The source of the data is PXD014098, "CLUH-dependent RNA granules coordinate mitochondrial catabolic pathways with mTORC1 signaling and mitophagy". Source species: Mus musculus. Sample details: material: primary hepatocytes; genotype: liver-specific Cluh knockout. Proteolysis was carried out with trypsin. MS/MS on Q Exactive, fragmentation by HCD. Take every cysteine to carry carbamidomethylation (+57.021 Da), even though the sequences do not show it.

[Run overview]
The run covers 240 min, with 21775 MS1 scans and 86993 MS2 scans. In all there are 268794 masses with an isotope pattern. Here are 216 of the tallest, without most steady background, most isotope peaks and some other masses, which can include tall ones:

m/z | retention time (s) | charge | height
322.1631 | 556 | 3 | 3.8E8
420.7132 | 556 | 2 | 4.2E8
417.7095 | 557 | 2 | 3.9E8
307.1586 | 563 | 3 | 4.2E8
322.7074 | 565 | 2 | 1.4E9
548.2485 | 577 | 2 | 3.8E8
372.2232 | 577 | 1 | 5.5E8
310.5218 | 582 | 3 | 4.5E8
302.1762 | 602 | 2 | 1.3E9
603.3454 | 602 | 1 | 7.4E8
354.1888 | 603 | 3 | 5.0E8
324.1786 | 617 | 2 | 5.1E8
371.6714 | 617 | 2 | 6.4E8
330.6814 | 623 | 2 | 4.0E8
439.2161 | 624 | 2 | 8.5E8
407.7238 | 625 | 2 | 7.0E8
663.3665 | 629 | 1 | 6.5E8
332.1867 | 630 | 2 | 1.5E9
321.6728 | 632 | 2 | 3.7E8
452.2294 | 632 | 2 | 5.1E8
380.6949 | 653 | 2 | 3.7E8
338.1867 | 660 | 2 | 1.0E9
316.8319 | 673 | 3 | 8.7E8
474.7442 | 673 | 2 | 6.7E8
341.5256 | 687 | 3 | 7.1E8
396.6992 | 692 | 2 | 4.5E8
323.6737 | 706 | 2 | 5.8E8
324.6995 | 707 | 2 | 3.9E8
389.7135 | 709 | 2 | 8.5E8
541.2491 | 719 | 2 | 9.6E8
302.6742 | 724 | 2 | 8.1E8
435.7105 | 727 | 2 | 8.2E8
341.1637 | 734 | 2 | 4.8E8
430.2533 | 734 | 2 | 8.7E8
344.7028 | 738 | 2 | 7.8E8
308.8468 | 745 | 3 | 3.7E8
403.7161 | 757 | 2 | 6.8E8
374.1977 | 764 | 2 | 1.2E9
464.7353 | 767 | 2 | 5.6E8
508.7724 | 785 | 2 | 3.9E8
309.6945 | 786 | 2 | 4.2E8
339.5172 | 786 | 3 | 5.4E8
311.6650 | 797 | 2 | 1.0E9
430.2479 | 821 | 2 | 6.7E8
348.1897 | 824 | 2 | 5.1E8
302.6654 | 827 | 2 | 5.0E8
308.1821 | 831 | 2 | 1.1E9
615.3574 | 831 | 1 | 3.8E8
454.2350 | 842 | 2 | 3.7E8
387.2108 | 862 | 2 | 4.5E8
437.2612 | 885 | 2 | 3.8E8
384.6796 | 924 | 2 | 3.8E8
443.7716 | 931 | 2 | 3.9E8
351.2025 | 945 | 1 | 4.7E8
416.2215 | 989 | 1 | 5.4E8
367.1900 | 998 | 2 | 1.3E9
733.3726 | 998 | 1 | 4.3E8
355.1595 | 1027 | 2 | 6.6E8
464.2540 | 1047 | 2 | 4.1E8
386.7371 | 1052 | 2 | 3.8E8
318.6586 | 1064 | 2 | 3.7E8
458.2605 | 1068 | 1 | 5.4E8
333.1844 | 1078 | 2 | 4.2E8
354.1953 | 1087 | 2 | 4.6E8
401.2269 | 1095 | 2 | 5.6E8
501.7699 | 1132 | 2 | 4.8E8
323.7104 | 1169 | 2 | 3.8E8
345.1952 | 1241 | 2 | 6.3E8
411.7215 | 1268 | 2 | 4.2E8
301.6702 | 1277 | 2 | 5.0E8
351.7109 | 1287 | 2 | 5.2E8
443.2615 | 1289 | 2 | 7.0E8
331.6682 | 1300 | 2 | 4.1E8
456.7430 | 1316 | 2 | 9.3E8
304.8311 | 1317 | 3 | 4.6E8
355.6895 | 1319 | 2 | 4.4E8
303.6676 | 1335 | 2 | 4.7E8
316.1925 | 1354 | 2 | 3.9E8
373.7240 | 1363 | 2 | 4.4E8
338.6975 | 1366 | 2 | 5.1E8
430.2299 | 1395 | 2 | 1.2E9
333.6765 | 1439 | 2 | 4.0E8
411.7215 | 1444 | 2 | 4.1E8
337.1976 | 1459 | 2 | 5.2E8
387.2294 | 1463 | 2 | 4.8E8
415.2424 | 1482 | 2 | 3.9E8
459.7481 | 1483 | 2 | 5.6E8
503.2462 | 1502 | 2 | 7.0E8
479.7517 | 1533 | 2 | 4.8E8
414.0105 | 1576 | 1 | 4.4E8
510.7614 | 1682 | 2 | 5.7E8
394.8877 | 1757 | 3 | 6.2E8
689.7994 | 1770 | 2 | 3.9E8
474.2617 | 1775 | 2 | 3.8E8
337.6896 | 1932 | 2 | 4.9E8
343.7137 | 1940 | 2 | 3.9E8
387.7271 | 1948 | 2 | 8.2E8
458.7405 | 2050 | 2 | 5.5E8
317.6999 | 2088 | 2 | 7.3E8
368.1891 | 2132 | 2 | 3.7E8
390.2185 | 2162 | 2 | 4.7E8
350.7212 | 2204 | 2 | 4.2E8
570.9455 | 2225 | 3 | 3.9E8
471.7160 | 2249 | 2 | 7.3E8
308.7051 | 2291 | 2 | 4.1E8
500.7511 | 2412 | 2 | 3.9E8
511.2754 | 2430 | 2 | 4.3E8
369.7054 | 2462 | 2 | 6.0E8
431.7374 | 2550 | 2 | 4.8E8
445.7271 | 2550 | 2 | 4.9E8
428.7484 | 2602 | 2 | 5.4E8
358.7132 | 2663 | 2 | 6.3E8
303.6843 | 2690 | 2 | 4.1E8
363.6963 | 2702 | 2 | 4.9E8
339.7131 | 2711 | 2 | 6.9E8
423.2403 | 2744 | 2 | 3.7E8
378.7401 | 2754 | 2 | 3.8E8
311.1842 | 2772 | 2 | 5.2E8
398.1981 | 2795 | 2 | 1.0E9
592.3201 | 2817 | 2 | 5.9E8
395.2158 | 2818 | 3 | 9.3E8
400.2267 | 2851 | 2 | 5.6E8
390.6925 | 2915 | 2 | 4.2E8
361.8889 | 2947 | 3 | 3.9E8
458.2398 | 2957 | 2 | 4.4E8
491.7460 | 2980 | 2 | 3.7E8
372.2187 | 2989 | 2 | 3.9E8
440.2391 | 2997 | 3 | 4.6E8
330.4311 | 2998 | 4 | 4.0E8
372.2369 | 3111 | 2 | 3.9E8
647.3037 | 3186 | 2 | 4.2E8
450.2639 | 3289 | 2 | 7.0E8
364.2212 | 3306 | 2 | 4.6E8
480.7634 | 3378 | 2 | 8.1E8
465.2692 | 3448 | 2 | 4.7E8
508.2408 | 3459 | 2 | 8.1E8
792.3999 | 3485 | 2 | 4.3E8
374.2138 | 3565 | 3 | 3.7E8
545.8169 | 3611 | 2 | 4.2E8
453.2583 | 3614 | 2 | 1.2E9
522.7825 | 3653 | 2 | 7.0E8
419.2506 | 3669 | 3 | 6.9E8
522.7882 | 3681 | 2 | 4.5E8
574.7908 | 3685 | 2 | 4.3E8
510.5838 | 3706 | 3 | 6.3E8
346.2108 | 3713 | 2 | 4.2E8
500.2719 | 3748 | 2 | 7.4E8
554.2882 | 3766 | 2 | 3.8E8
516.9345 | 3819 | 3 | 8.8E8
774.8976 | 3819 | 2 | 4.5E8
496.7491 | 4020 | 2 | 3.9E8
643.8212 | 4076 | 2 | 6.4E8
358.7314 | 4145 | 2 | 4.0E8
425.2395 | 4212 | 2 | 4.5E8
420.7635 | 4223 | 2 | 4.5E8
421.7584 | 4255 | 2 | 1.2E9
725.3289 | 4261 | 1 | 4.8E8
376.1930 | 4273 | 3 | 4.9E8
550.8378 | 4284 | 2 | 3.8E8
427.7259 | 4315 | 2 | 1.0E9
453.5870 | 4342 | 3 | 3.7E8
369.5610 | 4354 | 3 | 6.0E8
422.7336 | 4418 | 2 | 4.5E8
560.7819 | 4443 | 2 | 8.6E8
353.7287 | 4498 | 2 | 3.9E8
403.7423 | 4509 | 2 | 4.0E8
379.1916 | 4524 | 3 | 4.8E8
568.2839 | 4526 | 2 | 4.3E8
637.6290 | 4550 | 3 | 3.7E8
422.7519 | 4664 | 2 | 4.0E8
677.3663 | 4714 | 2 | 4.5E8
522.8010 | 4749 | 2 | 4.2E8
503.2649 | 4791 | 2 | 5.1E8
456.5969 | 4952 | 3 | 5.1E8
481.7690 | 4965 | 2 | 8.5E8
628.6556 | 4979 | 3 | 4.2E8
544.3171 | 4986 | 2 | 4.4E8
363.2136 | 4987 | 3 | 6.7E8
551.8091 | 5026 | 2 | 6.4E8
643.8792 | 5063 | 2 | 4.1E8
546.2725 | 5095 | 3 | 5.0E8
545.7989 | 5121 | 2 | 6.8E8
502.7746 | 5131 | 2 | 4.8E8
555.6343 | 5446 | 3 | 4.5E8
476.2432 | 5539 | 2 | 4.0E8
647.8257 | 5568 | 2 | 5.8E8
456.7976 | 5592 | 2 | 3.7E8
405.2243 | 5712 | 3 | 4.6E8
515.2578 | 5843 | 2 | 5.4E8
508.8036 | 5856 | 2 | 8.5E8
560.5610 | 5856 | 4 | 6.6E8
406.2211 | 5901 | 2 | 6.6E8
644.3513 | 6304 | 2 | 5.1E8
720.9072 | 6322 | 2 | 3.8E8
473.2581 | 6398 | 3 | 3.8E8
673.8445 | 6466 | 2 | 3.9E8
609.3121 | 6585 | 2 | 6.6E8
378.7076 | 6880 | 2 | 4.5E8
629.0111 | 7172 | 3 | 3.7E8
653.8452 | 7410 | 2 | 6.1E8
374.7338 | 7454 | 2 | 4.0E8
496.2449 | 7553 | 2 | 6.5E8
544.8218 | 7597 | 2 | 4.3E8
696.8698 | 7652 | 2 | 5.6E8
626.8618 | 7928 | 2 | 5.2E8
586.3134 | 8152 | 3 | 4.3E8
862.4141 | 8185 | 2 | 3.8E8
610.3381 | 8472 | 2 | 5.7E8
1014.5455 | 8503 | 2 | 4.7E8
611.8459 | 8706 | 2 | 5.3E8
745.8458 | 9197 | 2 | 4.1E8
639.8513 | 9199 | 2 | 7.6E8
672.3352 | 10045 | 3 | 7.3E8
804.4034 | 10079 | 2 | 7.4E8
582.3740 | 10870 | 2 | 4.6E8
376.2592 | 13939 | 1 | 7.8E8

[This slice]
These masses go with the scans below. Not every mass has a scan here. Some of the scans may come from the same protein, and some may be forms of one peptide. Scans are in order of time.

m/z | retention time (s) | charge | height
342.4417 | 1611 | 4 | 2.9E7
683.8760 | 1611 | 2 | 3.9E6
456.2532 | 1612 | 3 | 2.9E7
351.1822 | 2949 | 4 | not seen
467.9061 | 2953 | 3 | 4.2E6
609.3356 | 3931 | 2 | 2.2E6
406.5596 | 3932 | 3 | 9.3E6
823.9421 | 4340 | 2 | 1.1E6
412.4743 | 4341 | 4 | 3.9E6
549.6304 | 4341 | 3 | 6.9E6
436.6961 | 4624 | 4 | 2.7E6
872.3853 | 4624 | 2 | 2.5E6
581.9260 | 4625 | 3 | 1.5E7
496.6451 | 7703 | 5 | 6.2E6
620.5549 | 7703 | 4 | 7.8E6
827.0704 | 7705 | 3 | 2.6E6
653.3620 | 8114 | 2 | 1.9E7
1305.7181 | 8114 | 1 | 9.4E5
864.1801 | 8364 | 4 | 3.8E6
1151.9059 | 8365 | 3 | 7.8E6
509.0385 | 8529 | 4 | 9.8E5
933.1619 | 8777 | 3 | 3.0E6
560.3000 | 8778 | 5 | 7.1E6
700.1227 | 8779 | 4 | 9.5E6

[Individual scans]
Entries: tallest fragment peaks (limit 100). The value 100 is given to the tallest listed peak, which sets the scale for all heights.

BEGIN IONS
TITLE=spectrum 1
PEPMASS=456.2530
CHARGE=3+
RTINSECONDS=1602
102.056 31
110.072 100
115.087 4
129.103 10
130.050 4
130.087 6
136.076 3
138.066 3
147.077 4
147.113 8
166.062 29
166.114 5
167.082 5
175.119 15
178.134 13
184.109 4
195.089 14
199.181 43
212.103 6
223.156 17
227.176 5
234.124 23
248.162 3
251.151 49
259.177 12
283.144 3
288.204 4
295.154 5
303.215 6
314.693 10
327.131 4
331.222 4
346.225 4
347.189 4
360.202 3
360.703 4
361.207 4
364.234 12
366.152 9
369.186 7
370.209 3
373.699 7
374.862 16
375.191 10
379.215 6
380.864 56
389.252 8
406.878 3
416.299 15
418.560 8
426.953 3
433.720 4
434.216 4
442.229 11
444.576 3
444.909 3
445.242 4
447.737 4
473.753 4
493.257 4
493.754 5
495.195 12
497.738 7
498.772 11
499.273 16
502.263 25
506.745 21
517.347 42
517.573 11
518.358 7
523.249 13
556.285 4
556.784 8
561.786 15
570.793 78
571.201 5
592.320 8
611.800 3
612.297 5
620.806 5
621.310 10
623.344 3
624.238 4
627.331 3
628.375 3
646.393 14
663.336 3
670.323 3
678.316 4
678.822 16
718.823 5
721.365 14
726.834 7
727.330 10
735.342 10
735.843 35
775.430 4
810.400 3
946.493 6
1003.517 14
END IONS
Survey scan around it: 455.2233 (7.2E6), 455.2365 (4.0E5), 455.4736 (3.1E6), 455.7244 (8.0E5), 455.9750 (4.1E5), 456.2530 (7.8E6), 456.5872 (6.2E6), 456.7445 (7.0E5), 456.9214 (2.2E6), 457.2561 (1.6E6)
Assignment: LIHGGNEETLRK
Probability correct: 0.99
Ions assigned: imm E 102.056 | imm H 110.072 | y1-H2O 129.103 | y1-NH3 130.087 | y1 147.113 | internal HG 195.089 | a2 199.181 | internal IH-CO 223.156 | b2 227.176 | internal IH 251.151 | y4++ 259.177 | y2 303.215 | y5-H2O++ 314.693 | b3-H2O 346.225 | b3 364.234 | internal HGGN 366.152 | y6-H2O++ 379.215 | y10+++ 380.864 | y3 416.299 | y11+++ 418.560 | y7++ 445.242 | y8++ 473.753 | y9-H2O++ 493.257 | y9-NH3++ 493.754 | y9++ 502.263 | y4 517.347 | y10-H2O++ 561.786 | y10++ 570.793 | b6 592.320 | y11++ 627.331 | y5-H2O 628.375 | y5 646.393 | b7 721.365 | y6 775.430 | y8 946.493 | y9 1003.517

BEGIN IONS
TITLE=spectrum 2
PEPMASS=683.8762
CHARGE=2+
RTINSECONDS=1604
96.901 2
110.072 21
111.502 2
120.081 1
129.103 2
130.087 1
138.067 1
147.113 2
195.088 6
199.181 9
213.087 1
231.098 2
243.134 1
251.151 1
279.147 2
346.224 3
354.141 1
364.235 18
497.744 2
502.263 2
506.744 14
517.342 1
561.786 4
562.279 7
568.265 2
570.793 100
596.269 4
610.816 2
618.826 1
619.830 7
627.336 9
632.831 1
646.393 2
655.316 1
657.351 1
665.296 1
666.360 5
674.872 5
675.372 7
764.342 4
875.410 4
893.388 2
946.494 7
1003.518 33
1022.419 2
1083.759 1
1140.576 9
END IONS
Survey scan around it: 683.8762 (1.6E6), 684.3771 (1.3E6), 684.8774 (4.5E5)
Same neutral mass as scan 1, in a different charge state and at about the same time. Recurring here: scan 1's y1, y4, y5, y8, y9, y9++, y10++ and y11++.
Assignment: LIHGGNEETLRK
Probability correct: 0.99
Ions assigned: imm H 110.072 | y1-H2O 129.103 | y1-NH3 130.087 | y1 147.113 | internal HG 195.088 | a2 199.181 | internal ET-H2O 213.087 | internal ET 231.098 | internal IH 251.151 | b3-H2O 346.224 | b3 364.235 | y9++ 502.263 | y4 517.342 | y10-H2O++ 561.786 | y10-NH3++ 562.279 | y10++ 570.793 | b11++ 610.816 | y11-NH3++ 618.826 | y11++ 627.336 | y5 646.393 | precursor-H2O++ 674.872 | precursor-NH3++ 675.372 | y8 946.494 | y9 1003.518 | y10 1140.576

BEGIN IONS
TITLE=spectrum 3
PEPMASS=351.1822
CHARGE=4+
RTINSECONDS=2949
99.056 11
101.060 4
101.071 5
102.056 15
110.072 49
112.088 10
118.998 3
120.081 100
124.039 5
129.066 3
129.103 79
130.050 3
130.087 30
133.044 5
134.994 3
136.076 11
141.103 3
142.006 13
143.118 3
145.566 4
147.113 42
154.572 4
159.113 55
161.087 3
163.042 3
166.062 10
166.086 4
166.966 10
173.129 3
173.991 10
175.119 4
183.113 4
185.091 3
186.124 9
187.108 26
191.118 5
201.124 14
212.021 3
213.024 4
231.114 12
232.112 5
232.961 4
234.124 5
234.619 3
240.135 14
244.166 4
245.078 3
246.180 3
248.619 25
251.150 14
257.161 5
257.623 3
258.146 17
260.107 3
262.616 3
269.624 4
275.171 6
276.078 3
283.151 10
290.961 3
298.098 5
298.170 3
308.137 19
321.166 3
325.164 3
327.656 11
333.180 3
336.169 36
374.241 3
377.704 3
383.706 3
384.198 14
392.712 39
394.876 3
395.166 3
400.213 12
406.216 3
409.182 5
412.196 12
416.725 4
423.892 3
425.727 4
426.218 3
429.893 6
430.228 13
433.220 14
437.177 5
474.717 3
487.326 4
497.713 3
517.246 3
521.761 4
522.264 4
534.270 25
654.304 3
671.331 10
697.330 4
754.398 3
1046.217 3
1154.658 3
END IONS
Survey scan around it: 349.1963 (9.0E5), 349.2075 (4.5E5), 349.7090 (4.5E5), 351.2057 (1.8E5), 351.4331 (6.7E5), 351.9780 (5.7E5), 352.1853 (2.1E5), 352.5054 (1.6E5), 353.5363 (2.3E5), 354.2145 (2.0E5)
Assignment: NAREFLHCVQK
Probability correct: 0.99
Ions assigned: imm Q 101.071 | imm E 102.056 | imm H 110.072 | imm R-NH3 112.088 | imm F 120.081 | y1-H2O 129.103 | y1-NH3 130.087 | imm C(cam) 133.044 | y1 147.113 | internal CV-CO 232.112 | internal LH 251.150 | y2-H2O 257.161 | y2-NH3 258.146 | internal CV 260.107 | y2 275.171 | internal HC 298.098 | b3-NH3 325.164 | y5-NH3++ 327.656 | y5++ 336.169 | y3 374.241 | y6-NH3++ 384.198 | y6++ 392.712 | y9+++ 406.216 | b7-NH3++ 426.218 | y10+++ 429.893 | internal REF 433.220 | y4-NH3 517.246 | y8-H2O++ 521.761 | y8-H2O++ isotope 522.264 | y4 534.270 | y5-NH3 654.304 | y5 671.331

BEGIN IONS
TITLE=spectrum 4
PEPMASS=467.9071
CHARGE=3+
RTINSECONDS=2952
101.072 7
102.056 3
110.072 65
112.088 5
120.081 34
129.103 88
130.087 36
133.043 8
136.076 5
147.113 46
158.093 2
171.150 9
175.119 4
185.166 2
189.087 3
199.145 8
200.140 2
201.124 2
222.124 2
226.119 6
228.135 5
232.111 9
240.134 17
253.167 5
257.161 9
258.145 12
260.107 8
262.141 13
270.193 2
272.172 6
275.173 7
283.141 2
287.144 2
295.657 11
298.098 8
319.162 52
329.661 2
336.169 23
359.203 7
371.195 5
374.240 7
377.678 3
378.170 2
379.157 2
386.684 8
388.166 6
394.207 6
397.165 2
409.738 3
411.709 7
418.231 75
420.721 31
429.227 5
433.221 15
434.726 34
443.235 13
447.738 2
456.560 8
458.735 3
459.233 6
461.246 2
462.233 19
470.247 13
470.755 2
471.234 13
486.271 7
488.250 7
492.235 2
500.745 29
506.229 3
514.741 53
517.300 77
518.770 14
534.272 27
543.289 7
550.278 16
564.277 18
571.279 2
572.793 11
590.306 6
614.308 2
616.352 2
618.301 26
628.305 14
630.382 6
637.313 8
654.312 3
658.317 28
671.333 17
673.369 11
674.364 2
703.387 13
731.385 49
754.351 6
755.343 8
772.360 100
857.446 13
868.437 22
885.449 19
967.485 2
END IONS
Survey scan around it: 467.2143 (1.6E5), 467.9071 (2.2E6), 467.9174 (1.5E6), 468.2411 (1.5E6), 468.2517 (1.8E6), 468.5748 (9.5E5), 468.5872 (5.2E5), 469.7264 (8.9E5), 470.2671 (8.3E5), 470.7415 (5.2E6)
The same neutral mass as scan 3, at another charge and at about the same time. Recurring here: scan 3's y1, y2, y3, y4, y5 and y5++.
Assignment: NAREFLHCVQK
Probability correct: 0.99
Ions assigned: imm Q 101.072 | imm E 102.056 | imm H 110.072 | imm R-NH3 112.088 | imm F 120.081 | y1-H2O 129.103 | y1-NH3 130.087 | imm C(cam) 133.043 | y1 147.113 | a2 158.093 | y2-H2O 257.161 | y2-NH3 258.145 | y2 275.173 | y5++ 336.169 | y3 374.240 | internal CVQ 388.166 | internal HCV 397.165 | internal REF 433.221 | b7++ 434.726 | a4 443.235 | precursor-NH3+++ 462.233 | b4 471.234 | b8-NH3++ 506.229 | b8++ 514.741 | y4 534.272 | b9++ 564.277 | a5 590.306 | b5 618.301 | b10++ 628.305 | y5 671.333 | a6 703.387 | b6 731.385 | b7 868.437
Likely also present: LRSEGDNIVVGDK, 3+, precursor 467.92. Ions: y2 262.141 | b2 270.193 | y3 319.162 | y4 418.231 | b4 486.271 | y5 517.300 | b5 543.289 | y6 630.382 | b6 658.317 | b7 772.360 | b8 885.449

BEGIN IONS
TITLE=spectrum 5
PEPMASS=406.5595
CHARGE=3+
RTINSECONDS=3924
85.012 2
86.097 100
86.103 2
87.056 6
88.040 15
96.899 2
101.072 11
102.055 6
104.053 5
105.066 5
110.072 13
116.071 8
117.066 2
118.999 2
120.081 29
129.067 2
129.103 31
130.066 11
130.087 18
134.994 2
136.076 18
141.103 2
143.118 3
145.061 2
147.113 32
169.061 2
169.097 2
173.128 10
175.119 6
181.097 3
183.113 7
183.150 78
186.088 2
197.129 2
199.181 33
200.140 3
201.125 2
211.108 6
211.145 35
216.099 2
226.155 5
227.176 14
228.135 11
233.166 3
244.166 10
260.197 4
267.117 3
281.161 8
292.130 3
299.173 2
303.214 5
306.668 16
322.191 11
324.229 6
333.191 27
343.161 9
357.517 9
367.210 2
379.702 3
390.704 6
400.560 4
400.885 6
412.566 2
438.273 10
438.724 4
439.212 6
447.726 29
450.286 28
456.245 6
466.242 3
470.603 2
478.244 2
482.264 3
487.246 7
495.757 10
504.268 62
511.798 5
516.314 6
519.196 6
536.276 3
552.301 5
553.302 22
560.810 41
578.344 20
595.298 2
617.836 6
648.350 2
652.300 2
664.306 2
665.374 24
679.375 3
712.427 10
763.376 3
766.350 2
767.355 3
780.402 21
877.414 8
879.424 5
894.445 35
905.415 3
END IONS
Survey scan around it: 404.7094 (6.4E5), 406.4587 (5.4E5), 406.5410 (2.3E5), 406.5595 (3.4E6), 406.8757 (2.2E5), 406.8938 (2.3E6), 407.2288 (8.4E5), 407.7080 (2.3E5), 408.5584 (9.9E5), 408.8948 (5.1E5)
Assignment: PLLNDSQFRK
Probability correct: 0.99
Ions assigned: imm L/I 86.097 | imm N 87.056 | imm D 88.040 | imm Q 101.072 | imm F 120.081 | y1-H2O 129.103 | y1-NH3 130.087 | y1 147.113 | a2 183.150 | internal LL-CO 199.181 | internal LN-CO 200.140 | b2 211.145 | internal SQ 216.099 | internal LL 227.176 | internal LN 228.135 | y4-NH3++ 281.161 | y2 303.214 | b3 324.229 | y5++ 333.191 | internal LND 343.161 | y6++ 390.704 | precursor-H2O+++ 400.560 | precursor-NH3+++ 400.885 | b4 438.273 | y7-H2O++ 438.724 | y7-NH3++ 439.212 | y7++ 447.726 | y3 450.286 | internal LLND 456.245 | y8-NH3++ 495.757 | y8++ 504.268 | y9-NH3++ 552.301 | b5 553.302 | y9++ 560.810 | y4 578.344 | y5-NH3 648.350 | y5 665.374 | y6-NH3 763.376 | y6 780.402 | y7-NH3 877.414 | y7 894.445

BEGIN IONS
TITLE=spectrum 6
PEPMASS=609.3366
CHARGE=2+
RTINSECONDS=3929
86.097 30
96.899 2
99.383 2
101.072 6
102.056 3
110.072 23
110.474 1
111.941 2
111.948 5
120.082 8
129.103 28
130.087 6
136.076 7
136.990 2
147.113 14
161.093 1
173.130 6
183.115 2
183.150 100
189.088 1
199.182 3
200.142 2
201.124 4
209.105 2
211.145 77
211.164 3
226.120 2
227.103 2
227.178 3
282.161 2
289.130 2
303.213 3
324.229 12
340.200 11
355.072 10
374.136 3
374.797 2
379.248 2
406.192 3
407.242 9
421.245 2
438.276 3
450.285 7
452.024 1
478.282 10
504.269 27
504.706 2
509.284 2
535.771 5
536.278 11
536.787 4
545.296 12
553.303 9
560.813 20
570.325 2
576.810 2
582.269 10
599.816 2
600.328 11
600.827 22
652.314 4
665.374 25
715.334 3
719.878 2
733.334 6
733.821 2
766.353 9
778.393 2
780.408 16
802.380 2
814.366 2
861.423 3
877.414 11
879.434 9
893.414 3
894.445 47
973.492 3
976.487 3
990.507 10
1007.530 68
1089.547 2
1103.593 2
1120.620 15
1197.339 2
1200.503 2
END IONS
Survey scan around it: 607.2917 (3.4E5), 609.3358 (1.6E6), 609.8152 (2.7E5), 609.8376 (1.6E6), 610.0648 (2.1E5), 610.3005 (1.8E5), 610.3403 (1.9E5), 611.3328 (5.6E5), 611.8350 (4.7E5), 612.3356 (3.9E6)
Same neutral mass as scan 5, at another charge and at about the same time. Recurring here: that scan's y1, y2, y3, y5, y6, y7, y8++ and y9++.
Assignment: PLLNDSQFRK
Probability correct: 0.99
Ions assigned: imm L/I 86.097 | imm Q 101.072 | imm F 120.082 | y1-H2O 129.103 | y1-NH3 130.087 | y1 147.113 | a2 183.150 | internal LL-CO 199.182 | b2 211.145 | internal LL 227.178 | y2 303.213 | b3 324.229 | b4-NH3 421.245 | b4 438.276 | y3 450.285 | y8++ 504.269 | b9++ 536.278 | b5 553.303 | y9++ 560.813 | precursor-H2O++ 600.328 | precursor-NH3++ 600.827 | y5 665.374 | y6 780.408 | y7-NH3 877.414 | y7 894.445 | y8-NH3 990.507 | y8 1007.530 | y9-NH3 1103.593 | y9 1120.620

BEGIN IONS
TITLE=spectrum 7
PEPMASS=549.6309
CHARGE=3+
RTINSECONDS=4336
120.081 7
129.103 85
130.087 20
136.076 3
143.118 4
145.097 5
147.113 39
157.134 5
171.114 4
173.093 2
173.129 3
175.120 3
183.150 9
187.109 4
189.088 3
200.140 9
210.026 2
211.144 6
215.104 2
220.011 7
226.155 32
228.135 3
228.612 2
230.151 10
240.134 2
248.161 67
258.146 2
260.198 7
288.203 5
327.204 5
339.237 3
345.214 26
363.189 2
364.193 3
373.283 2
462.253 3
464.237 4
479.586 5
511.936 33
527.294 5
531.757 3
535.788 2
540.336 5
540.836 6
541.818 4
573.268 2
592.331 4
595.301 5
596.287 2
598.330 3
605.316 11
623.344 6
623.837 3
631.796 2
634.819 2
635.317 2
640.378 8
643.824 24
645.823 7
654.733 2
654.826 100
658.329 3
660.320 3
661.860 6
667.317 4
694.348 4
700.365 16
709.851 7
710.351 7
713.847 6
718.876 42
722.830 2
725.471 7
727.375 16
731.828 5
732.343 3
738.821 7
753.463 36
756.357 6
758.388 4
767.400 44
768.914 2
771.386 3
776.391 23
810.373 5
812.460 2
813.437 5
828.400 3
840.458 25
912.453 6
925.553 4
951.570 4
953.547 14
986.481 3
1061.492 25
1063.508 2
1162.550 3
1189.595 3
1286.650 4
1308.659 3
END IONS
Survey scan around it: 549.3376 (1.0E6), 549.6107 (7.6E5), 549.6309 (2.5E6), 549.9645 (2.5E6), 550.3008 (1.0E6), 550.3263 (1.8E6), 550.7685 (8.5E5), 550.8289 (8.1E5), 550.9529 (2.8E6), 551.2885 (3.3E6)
Assignment: IPKPSRDELFTDTK
Probability correct: 0.99
Ions assigned: imm F 120.081 | y1-H2O 129.103 | y1-NH3 130.087 | y1 147.113 | y3-H2O++ 173.093 | a2 183.150 | b2 211.144 | y2-H2O 230.151 | y2 248.161 | b3 339.237 | y3 363.189 | b8++ 462.253 | y4 464.237 | y12+++ 479.586 | y13+++ 511.936 | b10++ 592.331 | y11-H2O++ 645.823 | y11++ 654.826 | b12++ 700.365 | y12++ 718.876 | y13-H2O++ 758.388 | y13++ 767.400 | y11 1308.659
Likely also present: RQEALELIK, 2+, precursor 550.33. Ions: y2 260.198 | y3 373.283 | b5 598.330 | b6 727.375 | b7 840.458 | b8 953.547

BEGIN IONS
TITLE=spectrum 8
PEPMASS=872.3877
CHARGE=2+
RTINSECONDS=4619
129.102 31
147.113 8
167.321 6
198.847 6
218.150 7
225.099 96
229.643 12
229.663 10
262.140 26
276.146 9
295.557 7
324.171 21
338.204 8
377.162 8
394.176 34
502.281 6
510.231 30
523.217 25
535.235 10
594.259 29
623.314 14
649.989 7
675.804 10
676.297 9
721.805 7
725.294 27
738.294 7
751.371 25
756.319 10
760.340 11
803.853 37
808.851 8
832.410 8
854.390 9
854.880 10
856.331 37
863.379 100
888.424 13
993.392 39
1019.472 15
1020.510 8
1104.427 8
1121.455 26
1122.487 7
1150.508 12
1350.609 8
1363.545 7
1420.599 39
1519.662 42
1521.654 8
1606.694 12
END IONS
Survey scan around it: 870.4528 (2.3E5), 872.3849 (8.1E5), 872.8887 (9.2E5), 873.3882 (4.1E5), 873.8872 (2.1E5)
Assignment: HSVGELQHMMAECSK
Probability correct: 0.99
Ions assigned: y1-H2O 129.102 | y1 147.113 | b2 225.099 | b3 324.171 | y3 394.176 | b5 510.231 | y4 523.217 | y5 594.259 | b6 623.314 | b12++ 675.804 | y6 725.294 | b7 751.371 | y13++ 760.340 | y14++ 803.853 | y7 856.331 | precursor-H2O++ 863.379 | b8 888.424 | y8 993.392 | b9 1019.472 | y9-NH3 1104.427 | y9 1121.455 | b10 1150.508 | b12 1350.609 | y12 1420.599 | y13 1519.662 | y14 1606.694

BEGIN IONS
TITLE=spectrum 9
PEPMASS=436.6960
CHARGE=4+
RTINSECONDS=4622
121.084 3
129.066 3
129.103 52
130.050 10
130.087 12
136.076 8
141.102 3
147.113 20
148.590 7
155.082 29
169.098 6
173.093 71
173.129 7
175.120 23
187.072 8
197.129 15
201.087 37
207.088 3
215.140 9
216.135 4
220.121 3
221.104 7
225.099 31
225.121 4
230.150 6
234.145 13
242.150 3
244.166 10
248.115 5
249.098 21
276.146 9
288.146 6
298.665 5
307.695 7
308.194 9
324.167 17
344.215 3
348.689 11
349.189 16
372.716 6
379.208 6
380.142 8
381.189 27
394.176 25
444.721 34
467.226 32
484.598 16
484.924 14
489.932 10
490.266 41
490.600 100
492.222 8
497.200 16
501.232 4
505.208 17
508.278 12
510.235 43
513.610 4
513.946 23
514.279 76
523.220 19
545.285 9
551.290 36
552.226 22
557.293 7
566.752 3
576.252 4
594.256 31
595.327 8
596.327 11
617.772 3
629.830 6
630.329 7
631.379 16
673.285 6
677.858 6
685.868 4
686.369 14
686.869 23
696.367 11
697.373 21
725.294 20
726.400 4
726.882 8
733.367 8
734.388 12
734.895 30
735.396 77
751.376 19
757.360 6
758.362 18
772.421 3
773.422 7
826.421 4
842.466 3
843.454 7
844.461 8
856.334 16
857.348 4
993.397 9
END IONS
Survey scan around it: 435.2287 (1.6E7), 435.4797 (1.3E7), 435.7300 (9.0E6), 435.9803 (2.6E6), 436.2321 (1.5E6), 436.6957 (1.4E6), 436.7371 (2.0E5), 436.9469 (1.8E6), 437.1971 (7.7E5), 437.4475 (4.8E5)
The same neutral mass as scan 8, at another charge and at about the same time. Recurring here: scan 8's b7, y1, y3, y4, y5, y6, y7 and y8.
Assignment: HSVGELQHMMAECSK
Probability correct: 0.99
Ions assigned: y1-H2O 129.103 | y1-NH3 130.087 | y1 147.113 | b2-H2O 207.088 | y2-H2O 216.135 | b2 225.099 | y2 234.145 | b3 324.167 | internal LQH 379.208 | b4 381.189 | y3 394.176 | b8++ 444.721 | b5-H2O 492.222 | y8++ 497.200 | b9-H2O++ 501.232 | y4-H2O 505.208 | b5 510.235 | y4 523.220 | y9-H2O++ 552.226 | b10-H2O++ 566.752 | y5 594.256 | y10++ 617.772 | y11-H2O++ 673.285 | y6 725.294 | b7-H2O 733.367 | b7 751.376 | y7 856.334 | y8 993.397

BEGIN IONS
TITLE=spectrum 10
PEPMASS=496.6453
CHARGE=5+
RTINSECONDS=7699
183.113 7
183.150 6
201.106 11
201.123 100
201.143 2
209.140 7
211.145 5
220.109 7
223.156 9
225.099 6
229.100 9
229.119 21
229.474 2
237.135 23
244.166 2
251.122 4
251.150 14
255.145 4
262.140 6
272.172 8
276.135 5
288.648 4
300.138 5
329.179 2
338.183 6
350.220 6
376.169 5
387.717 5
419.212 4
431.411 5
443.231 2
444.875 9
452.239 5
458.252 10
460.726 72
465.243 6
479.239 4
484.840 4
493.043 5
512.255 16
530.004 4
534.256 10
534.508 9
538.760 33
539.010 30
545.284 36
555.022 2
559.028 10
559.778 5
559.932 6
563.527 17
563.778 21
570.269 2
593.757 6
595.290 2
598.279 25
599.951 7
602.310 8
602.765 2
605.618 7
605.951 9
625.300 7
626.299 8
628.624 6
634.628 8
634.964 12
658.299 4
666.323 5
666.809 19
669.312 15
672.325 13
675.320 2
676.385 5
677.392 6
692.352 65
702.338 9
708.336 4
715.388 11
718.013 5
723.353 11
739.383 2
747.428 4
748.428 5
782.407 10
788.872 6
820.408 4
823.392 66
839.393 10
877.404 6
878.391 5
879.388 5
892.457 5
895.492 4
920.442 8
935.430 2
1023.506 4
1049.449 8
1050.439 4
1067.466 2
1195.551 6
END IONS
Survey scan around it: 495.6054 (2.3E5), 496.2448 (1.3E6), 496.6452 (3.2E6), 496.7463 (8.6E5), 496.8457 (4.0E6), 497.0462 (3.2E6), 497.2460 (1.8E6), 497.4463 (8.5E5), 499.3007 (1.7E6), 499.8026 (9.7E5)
Assignment: DLVHLSHTMLHGDGTNRWFDK
Probability correct: 0.99
Ions assigned: a2 201.123 | b2 229.119 | y2 262.140 | internal HLS 338.183 | internal LVH 350.220 | b8-H2O++ 443.231 | y11+++ 444.875 | b8++ 452.239 | b4 465.243 | precursor-H2O^5 493.043 | y8++ 512.255 | y14+++ 559.932 | y4 595.290 | y10++ 598.279 | y15+++ 605.618 | y15+++ isotope 605.951 | y16+++ 634.628 | y16+++ isotope 634.964 | y11-NH3++ 658.299 | y11++ 666.809 | y17+++ 672.325 | y18+++ 718.013 | y12++ 723.353 | y13++ 788.872 | y14++ 839.393 | y8 1023.506 | y10 1195.551
Likely also present: APMFSWPR, 2+, precursor 496.25. Ions: y2 272.172 | b3 300.138 | y3 458.252 | y4 545.284 | y5 692.352 | y6 823.392 | y7 920.442

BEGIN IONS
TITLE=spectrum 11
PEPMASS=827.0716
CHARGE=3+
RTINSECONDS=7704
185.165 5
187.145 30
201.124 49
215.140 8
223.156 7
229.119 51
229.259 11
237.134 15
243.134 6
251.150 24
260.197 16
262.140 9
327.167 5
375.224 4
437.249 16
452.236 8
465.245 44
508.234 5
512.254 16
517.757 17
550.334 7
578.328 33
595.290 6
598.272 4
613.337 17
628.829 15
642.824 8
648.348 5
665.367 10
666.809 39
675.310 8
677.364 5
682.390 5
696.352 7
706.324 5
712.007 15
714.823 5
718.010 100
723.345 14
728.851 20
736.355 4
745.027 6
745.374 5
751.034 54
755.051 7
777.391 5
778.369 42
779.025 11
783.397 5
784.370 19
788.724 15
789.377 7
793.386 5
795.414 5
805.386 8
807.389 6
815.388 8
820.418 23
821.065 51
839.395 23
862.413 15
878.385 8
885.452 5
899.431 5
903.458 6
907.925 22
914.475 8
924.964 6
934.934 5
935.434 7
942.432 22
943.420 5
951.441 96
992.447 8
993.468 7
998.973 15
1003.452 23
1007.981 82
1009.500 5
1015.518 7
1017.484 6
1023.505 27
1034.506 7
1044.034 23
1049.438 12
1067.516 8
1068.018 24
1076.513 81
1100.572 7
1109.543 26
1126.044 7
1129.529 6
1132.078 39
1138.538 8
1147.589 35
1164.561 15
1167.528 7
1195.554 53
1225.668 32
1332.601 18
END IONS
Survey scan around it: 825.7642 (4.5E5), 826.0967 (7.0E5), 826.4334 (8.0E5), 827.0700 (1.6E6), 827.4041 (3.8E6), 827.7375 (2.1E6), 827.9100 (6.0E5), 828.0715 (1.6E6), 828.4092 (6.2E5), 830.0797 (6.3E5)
Same neutral mass as scan 10, in a different charge state and at about the same time. Recurring here: scan 10's y8, y8++, y10, y10++, y11++, y12++, y14++ and y18+++.
Assignment: DLVHLSHTMLHGDGTNRWFDK
Probability correct: 0.99
Ions assigned: a2 201.124 | internal HL-CO 223.156 | b2 229.119 | internal VH 237.134 | internal HL 251.150 | y2 262.140 | a4 437.249 | b8++ 452.236 | b4 465.245 | y8++ 512.254 | b9++ 517.757 | a5 550.334 | b5 578.328 | y4 595.290 | y10++ 598.272 | b11++ 642.824 | b6 665.367 | y11++ 666.809 | y12-NH3++ 714.823 | y18+++ 718.010 | y12++ 723.345 | b13++ 728.851 | y19+++ 751.034 | y20+++ 788.724 | precursor-H2O+++ 821.065 | y14++ 839.395 | b8-H2O 885.452 | b8 903.458 | y15++ 907.925 | y16-H2O++ 942.432 | y16++ 951.441 | y17-H2O++ 998.973 | y17++ 1007.981 | y8 1023.505 | b9 1034.506 | y18-H2O++ 1067.516 | y18++ 1076.513 | b19++ 1109.543 | y19++ 1126.044 | y9 1138.538 | b10 1147.589 | y10 1195.554 | y11 1332.601

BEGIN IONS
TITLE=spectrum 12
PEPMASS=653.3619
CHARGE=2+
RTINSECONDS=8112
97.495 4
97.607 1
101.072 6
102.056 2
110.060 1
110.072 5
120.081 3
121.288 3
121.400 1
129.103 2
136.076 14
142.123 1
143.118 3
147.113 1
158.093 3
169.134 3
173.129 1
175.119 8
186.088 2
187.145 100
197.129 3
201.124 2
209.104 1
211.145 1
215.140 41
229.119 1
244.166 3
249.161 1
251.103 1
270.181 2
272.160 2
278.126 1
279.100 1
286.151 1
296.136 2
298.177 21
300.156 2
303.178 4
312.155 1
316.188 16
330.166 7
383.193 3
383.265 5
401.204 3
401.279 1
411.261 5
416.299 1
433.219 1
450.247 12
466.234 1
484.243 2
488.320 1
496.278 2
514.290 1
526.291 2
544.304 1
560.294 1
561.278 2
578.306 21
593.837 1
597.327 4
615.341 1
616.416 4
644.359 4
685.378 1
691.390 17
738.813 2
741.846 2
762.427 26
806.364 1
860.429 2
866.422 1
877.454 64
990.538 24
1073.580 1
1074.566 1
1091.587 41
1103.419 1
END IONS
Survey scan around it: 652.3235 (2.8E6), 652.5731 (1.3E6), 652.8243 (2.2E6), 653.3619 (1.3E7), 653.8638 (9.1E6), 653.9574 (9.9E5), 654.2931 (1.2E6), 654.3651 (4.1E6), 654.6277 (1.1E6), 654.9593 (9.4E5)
Assignment: TLTIDAIQFQR
Probability correct: 0.99
Ions assigned: imm Q 101.072 | imm F 120.081 | y1-NH3 158.093 | y1 175.119 | a2 187.145 | b2-H2O 197.129 | internal ID-CO 201.124 | b2 215.140 | internal ID 229.119 | y2-NH3 286.151 | b3-H2O 298.177 | internal IDA 300.156 | y2 303.178 | internal TID-H2O 312.155 | b3 316.188 | internal TID 330.166 | internal TIDA 401.204 | b4-H2O 411.261 | y3-NH3 433.219 | y3 450.247 | b5-H2O 526.291 | b5 544.304 | y4-H2O 560.294 | y4-NH3 561.278 | y4 578.306 | y10-H2O++ 593.837 | b6-H2O 597.327 | b6 615.341 | precursor-H2O++ 644.359 | y5 691.390 | y6 762.427 | y7-NH3 860.429 | y7 877.454 | y8 990.538 | y9-H2O 1073.580 | y9-NH3 1074.566 | y9 1091.587

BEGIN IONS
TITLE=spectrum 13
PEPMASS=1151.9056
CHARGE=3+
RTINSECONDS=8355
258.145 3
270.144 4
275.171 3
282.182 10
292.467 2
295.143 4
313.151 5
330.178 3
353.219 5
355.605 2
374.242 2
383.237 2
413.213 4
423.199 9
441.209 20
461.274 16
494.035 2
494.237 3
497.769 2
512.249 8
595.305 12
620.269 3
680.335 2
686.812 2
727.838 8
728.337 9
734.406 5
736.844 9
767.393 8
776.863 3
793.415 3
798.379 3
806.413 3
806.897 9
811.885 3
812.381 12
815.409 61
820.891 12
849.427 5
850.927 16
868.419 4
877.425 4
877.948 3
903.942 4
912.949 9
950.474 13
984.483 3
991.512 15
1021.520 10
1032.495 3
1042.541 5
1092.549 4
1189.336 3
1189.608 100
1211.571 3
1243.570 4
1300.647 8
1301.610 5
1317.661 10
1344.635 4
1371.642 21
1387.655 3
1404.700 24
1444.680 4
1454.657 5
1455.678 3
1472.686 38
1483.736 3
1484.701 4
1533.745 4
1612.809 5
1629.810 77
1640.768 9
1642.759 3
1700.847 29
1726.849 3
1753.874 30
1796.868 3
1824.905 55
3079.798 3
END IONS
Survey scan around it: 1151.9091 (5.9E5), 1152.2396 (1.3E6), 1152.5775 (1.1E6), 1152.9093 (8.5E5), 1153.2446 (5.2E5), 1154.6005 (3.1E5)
Assignment: FFNEVFRDSTQTPAIAPQSQPAATDSSVSVQK
Probability correct: 0.99
Ions assigned: y2-NH3 258.145 | internal TPA 270.144 | y2 275.171 | internal PAI 282.182 | b2 295.143 | internal PQS 313.151 | internal PAIA 353.219 | y3 374.242 | internal PQSQ 441.209 | y4 461.274 | y12++ 595.305 | b5-NH3 620.269 | b12-H2O++ 727.838 | b12-NH3++ 728.337 | y7 734.406 | b12++ 736.844 | b13-NH3++ 776.863 | y16-H2O++ 806.413 | y16-NH3++ 806.897 | b14-H2O++ 811.885 | b14-NH3++ 812.381 | y16++ 815.409 | b14++ 820.891 | y8 849.427 | y17++ 850.927 | b15-H2O++ 868.419 | b15++ 877.425 | b16-H2O++ 903.942 | b16++ 912.949 | y9 950.474 | y20++ 991.512 | y10 1021.520 | y11 1092.549 | y12 1189.608 | b10 1243.570 | y13-NH3 1300.647 | y13 1317.661 | b11 1371.642 | y14-NH3 1387.655 | y14 1404.700 | a12 1444.680 | b12-H2O 1454.657 | b12 1472.686 | y16 1629.810 | b14 1640.768 | y17 1700.847 | b15 1753.874 | b16 1824.905

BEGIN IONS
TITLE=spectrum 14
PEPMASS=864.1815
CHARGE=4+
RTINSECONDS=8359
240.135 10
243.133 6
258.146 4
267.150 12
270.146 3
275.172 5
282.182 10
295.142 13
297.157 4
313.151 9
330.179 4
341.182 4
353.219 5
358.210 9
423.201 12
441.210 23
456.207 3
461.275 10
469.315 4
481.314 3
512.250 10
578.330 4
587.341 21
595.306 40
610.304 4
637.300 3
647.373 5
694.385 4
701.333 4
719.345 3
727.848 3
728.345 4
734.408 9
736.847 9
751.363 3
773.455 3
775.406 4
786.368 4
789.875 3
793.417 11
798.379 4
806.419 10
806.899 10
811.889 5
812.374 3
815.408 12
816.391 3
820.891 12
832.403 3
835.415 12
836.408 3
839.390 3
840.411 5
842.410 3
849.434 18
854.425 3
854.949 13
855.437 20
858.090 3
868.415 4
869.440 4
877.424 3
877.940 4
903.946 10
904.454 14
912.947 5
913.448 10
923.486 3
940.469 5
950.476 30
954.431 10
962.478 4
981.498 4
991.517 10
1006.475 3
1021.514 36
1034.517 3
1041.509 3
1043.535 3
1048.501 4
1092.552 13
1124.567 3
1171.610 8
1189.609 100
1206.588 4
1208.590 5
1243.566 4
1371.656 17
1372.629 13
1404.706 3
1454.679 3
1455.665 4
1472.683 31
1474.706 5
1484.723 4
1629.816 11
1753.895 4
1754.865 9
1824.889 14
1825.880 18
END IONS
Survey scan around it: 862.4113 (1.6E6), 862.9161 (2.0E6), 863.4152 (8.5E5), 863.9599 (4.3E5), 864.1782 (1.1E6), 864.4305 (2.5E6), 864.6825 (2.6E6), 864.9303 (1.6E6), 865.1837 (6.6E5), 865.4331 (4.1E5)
The same neutral mass as scan 13, in a different charge state and at about the same time. The peaks in common include scan 13's y10, y11, y12, y12++, y14, y16, y16++ and y20++.
Assignment: FFNEVFRDSTQTPAIAPQSQPAATDSSVSVQK
Probability correct: 0.99
Ions assigned: internal PAA 240.135 | y2-NH3 258.146 | a2 267.150 | internal TPA 270.146 | y2 275.172 | internal PAI 282.182 | b2 295.142 | internal APQ 297.157 | internal PQS 313.151 | internal PAAT 341.182 | internal PAIA 353.219 | internal PQSQ 441.210 | internal PAATD 456.207 | y4 461.275 | internal PAIAPQ 578.330 | y12++ 595.306 | b5 637.300 | y6 647.373 | b12-H2O++ 727.848 | b12-NH3++ 728.345 | y7 734.408 | b12++ 736.847 | y16-NH3++ 806.899 | b14-H2O++ 811.889 | b14-NH3++ 812.374 | y16++ 815.408 | b14++ 820.891 | y8-NH3 832.403 | y17-NH3++ 842.410 | y8 849.434 | b15-H2O++ 868.415 | b15++ 877.424 | b16-H2O++ 903.946 | b16-NH3++ 904.454 | b16++ 912.947 | b16++ isotope 913.448 | b7 940.469 | y9 950.476 | y20++ 991.517 | y10 1021.514 | y11 1092.552 | y12-H2O 1171.610 | y12 1189.609 | b22-NH3++ 1208.590 | b10 1243.566 | b11 1371.656 | y14 1404.706 | b12-H2O 1454.679 | b12-NH3 1455.665 | b12 1472.683 | y16 1629.816 | b16 1824.889 | b16 isotope 1825.880

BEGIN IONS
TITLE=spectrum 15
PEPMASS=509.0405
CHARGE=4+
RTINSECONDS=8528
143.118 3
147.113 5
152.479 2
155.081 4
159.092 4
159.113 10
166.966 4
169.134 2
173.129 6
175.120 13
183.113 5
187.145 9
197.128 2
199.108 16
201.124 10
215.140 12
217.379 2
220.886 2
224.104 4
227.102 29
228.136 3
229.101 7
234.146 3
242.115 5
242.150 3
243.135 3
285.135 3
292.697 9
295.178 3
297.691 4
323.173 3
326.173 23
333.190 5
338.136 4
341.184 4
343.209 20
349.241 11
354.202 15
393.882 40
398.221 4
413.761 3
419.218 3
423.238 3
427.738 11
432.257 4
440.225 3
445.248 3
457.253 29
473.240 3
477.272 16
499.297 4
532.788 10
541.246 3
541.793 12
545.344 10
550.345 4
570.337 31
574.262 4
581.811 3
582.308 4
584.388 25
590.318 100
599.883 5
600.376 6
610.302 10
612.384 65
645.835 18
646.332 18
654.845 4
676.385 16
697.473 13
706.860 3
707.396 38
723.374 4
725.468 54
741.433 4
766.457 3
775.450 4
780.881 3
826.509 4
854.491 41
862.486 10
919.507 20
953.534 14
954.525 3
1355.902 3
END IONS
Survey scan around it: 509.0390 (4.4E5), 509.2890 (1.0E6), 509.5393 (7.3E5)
Assignment: TLRAGLLEPEVFHLNPAR
Probability correct: 0.99
Ions assigned: y1 175.120 | a2 187.145 | b2-H2O 197.128 | internal EP-CO 199.108 | b2 215.140 | internal EP 227.102 | internal LN 228.136 | internal AGL 242.150 | internal LE 243.135 | internal FH 285.135 | b6-H2O++ 297.691 | internal PEV 326.173 | y3 343.209 | y6++ 354.202 | y10+++ 393.882 | internal FHL 398.221 | y7++ 427.738 | y4-NH3 440.225 | y4 457.253 | internal PEVF 473.240 | y8++ 477.272 | b5 499.297 | y9-H2O++ 532.788 | y9++ 541.793 | y5 570.337 | y10-NH3++ 581.811 | y10-NH3++ isotope 582.308 | a6 584.388 | y10++ 590.318 | internal PEVFH 610.302 | b6 612.384 | y11-H2O++ 645.835 | y11-NH3++ 646.332 | y11++ 654.845 | a7 697.473 | y6 707.396 | b7 725.468 | y8 953.534

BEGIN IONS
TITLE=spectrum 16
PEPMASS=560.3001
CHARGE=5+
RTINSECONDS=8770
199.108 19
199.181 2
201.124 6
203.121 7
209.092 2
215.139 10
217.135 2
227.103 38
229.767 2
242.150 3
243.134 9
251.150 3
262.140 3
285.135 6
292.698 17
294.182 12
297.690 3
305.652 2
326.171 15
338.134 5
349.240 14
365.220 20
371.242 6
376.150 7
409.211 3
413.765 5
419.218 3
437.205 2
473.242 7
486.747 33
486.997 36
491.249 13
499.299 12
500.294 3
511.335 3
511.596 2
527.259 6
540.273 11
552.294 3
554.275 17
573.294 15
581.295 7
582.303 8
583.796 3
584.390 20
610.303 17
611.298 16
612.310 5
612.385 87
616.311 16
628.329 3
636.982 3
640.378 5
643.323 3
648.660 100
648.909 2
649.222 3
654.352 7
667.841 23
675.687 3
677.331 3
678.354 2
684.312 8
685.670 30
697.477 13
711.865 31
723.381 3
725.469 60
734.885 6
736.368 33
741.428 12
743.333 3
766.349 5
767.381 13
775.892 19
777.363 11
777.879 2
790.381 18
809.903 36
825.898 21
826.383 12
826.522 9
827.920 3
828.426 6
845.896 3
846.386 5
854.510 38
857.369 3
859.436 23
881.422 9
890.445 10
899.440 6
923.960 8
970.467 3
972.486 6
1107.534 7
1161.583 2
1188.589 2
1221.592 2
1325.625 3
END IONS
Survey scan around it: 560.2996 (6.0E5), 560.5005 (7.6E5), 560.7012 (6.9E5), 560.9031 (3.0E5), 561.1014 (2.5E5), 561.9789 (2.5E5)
Compared with scan 15, the neutral mass is about 764.33 Da heavier. Shared peaks include that scan's b2, b5, b6 and b7. Shifted by that mass, divided by the ion's charge: that scan's y4 to 1221.592 (y11 here), y6++ to 736.368 (y13++ here), y7++ to 809.903 (y14++ here), y8++ to 859.436 (y15++ here), y9++ to 923.960 (y16++ here).
Assignment: TLRAGLLEPEVFHLNPARSDTDAFK
Probability correct: 0.99
Ions assigned: internal EP-CO 199.108 | internal EP-H2O 209.092 | b2 215.139 | internal EP 227.103 | internal AGL 242.150 | internal LE 243.134 | internal HL 251.150 | internal FH 285.135 | y2 294.182 | b6-H2O++ 297.690 | internal PEV 326.171 | y3 365.220 | b3 371.242 | internal PEVF 473.242 | y13+++ 491.249 | b5 499.299 | internal PARSD 527.259 | y14+++ 540.273 | y10++ 554.275 | y15+++ 573.294 | y5 581.295 | a6 584.390 | internal PEVFH 610.303 | y11++ 611.298 | b6 612.385 | y16+++ 616.311 | y17+++ 648.660 | y12++ 667.841 | a7 697.477 | internal PEVFHL 723.381 | b7 725.469 | y13++ 736.368 | y14++ 809.903 | a8 826.522 | b8 854.510 | y15++ 859.436 | y16++ 923.960 | y17++ 972.486 | y11 1221.592

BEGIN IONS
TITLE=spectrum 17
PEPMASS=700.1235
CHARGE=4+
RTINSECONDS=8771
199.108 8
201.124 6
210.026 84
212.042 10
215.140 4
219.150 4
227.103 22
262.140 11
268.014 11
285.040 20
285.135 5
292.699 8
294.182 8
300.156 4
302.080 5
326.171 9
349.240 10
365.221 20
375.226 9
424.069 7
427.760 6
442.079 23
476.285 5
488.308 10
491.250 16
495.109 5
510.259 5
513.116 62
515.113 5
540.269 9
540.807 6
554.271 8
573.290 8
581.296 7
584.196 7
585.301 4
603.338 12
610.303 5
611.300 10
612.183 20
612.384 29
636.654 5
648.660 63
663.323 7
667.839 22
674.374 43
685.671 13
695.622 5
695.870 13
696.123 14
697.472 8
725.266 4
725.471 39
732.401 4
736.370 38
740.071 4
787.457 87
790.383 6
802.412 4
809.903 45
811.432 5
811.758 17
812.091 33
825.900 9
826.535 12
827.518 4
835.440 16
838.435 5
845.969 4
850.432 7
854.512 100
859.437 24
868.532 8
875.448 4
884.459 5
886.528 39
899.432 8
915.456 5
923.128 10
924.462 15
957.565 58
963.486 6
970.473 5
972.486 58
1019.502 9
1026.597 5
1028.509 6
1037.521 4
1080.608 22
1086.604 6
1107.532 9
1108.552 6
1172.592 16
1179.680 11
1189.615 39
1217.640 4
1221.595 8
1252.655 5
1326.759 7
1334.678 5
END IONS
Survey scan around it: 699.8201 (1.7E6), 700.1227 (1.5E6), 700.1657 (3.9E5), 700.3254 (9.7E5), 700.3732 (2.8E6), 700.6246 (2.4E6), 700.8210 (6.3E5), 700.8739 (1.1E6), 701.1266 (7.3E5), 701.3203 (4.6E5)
Same neutral mass as scan 16, at another charge and at about the same time. Recurring here: that scan's y13++, y13+++, y14++, y14+++, y15++, y15+++, y17++ and y17+++.
Assignment: TLRAGLLEPEVFHLNPARSDTDAFK
Probability correct: 0.99
Ions assigned: internal EP-CO 199.108 | b2 215.140 | internal EP 227.103 | internal FH 285.135 | y2 294.182 | internal PEV 326.171 | y3 365.221 | b8++ 427.760 | b9++ 476.285 | y13+++ 491.250 | y14+++ 540.269 | b10++ 540.807 | y10++ 554.271 | y15+++ 573.290 | y5 581.296 | internal PEVFH 610.303 | y11++ 611.300 | b6 612.384 | y17+++ 648.660 | y12++ 667.839 | precursor-H2O++++ 695.622 | precursor-NH3++++ 695.870 | precursor-NH3++++ isotope 696.123 | a7 697.472 | b7 725.471 | b13++ 732.401 | y13++ 736.370 | y14++ 809.903 | b22+++ 811.758 | b22+++ isotope 812.091 | b23+++ 835.440 | b15++ 845.969 | y15-H2O++ 850.432 | b8 854.512 | y15++ 859.437 | b24+++ 884.459 | y16-NH3++ 915.456 | y17-H2O++ 963.486 | y17++ 972.486 | b10 1080.608 | y10 1107.532 | b11 1179.680 | y11 1221.595 | b23++ 1252.655 | b12 1326.759 | y12 1334.678

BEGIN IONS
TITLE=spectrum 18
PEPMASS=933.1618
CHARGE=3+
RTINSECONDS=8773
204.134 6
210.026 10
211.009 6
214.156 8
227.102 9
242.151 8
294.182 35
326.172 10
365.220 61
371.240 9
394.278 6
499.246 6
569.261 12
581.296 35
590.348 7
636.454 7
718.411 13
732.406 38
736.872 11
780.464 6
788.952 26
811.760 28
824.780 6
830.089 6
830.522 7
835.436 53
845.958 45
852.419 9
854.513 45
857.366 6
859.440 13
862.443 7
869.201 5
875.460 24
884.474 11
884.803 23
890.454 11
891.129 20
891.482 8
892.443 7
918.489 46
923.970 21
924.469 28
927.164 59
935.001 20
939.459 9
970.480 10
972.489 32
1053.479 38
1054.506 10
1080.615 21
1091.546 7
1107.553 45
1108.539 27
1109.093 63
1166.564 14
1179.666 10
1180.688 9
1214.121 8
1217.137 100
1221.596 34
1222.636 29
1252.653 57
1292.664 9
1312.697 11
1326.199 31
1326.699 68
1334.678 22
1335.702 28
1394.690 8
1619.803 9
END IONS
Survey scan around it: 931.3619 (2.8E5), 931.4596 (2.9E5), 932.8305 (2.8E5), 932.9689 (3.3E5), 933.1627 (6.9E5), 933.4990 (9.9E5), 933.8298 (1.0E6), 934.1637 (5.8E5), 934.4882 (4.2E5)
Same neutral mass as scan 16, at another charge and at about the same time. The peaks in common include that scan's b8, y2, y3, y5, y11, y15++, y16++ and y17++.
Assignment: TLRAGLLEPEVFHLNPARSDTDAFK
Probability correct: 0.99
Ions assigned: internal EP 227.102 | internal AGL 242.151 | y2 294.182 | internal PEV 326.172 | y3 365.220 | b3 371.240 | y5 581.296 | b11++ 590.348 | b13++ 732.406 | b14++ 788.952 | b15++ 845.958 | b8 854.513 | y15++ 859.440 | y16++ 923.970 | y16++ isotope 924.469 | precursor-H2O+++ 927.164 | y8 939.459 | y17++ 972.489 | b10 1080.615 | y10 1107.553 | b20++ 1109.093 | b11 1179.666 | y22++ 1214.121 | b22++ 1217.137 | y11 1221.596 | b23++ 1252.653 | b24++ 1326.199 | b24++ isotope 1326.699 | y12 1334.678

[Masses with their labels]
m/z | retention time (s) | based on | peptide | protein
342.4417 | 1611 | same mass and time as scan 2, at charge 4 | LIHGGNEETLRK | Cpt2
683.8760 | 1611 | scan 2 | LIHGGNEETLRK | Cpt2
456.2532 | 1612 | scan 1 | LIHGGNEETLRK | Cpt2
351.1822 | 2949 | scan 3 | NAREFLHCVQK | Cpt2
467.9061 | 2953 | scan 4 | NAREFLHCVQK | Cpt2
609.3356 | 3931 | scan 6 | PLLNDSQFRK | Cpt2
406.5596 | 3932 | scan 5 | PLLNDSQFRK | Cpt2
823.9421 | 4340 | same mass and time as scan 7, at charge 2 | IPKPSRDELFTDTK | Cpt2
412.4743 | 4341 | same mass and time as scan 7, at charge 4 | IPKPSRDELFTDTK | Cpt2
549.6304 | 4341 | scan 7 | IPKPSRDELFTDTK | Cpt2
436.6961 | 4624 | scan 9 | HSVGELQHMMAECSK | Cpt2
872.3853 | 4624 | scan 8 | HSVGELQHMMAECSK | Cpt2
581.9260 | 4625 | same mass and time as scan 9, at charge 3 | HSVGELQHMMAECSK | Cpt2
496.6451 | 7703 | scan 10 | DLVHLSHTMLHGDGTNRWFDK | Cpt2
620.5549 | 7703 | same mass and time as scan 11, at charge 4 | DLVHLSHTMLHGDGTNRWFDK | Cpt2
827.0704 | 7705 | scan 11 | DLVHLSHTMLHGDGTNRWFDK | Cpt2
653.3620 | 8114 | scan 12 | TLTIDAIQFQR | Cpt2
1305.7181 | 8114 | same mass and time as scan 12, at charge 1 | TLTIDAIQFQR | Cpt2
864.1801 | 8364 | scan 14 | FFNEVFRDSTQTPAIAPQSQPAATDSSVSVQK | Cpt2
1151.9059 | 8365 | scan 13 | FFNEVFRDSTQTPAIAPQSQPAATDSSVSVQK | Cpt2
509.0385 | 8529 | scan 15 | TLRAGLLEPEVFHLNPAR | Cpt2
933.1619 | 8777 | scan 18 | TLRAGLLEPEVFHLNPARSDTDAFK | Cpt2
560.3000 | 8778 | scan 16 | TLRAGLLEPEVFHLNPARSDTDAFK | Cpt2
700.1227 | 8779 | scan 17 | TLRAGLLEPEVFHLNPARSDTDAFK | Cpt2

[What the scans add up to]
- Scans 1, 2, 3, 4, 5, 6, 7, 8, 9, 10, 11, 12, 13, 14, 15, 16, 17 and 18: 10 peptides of Carnitine O-palmitoyltransferase 2, mitochondrial (Cpt2, P52825). These scans cover residues 70-79, 165-189, 226-239, 306-317, 334-354, 383-414, 440-450, 523-537 and 632-642 of its 658 residues.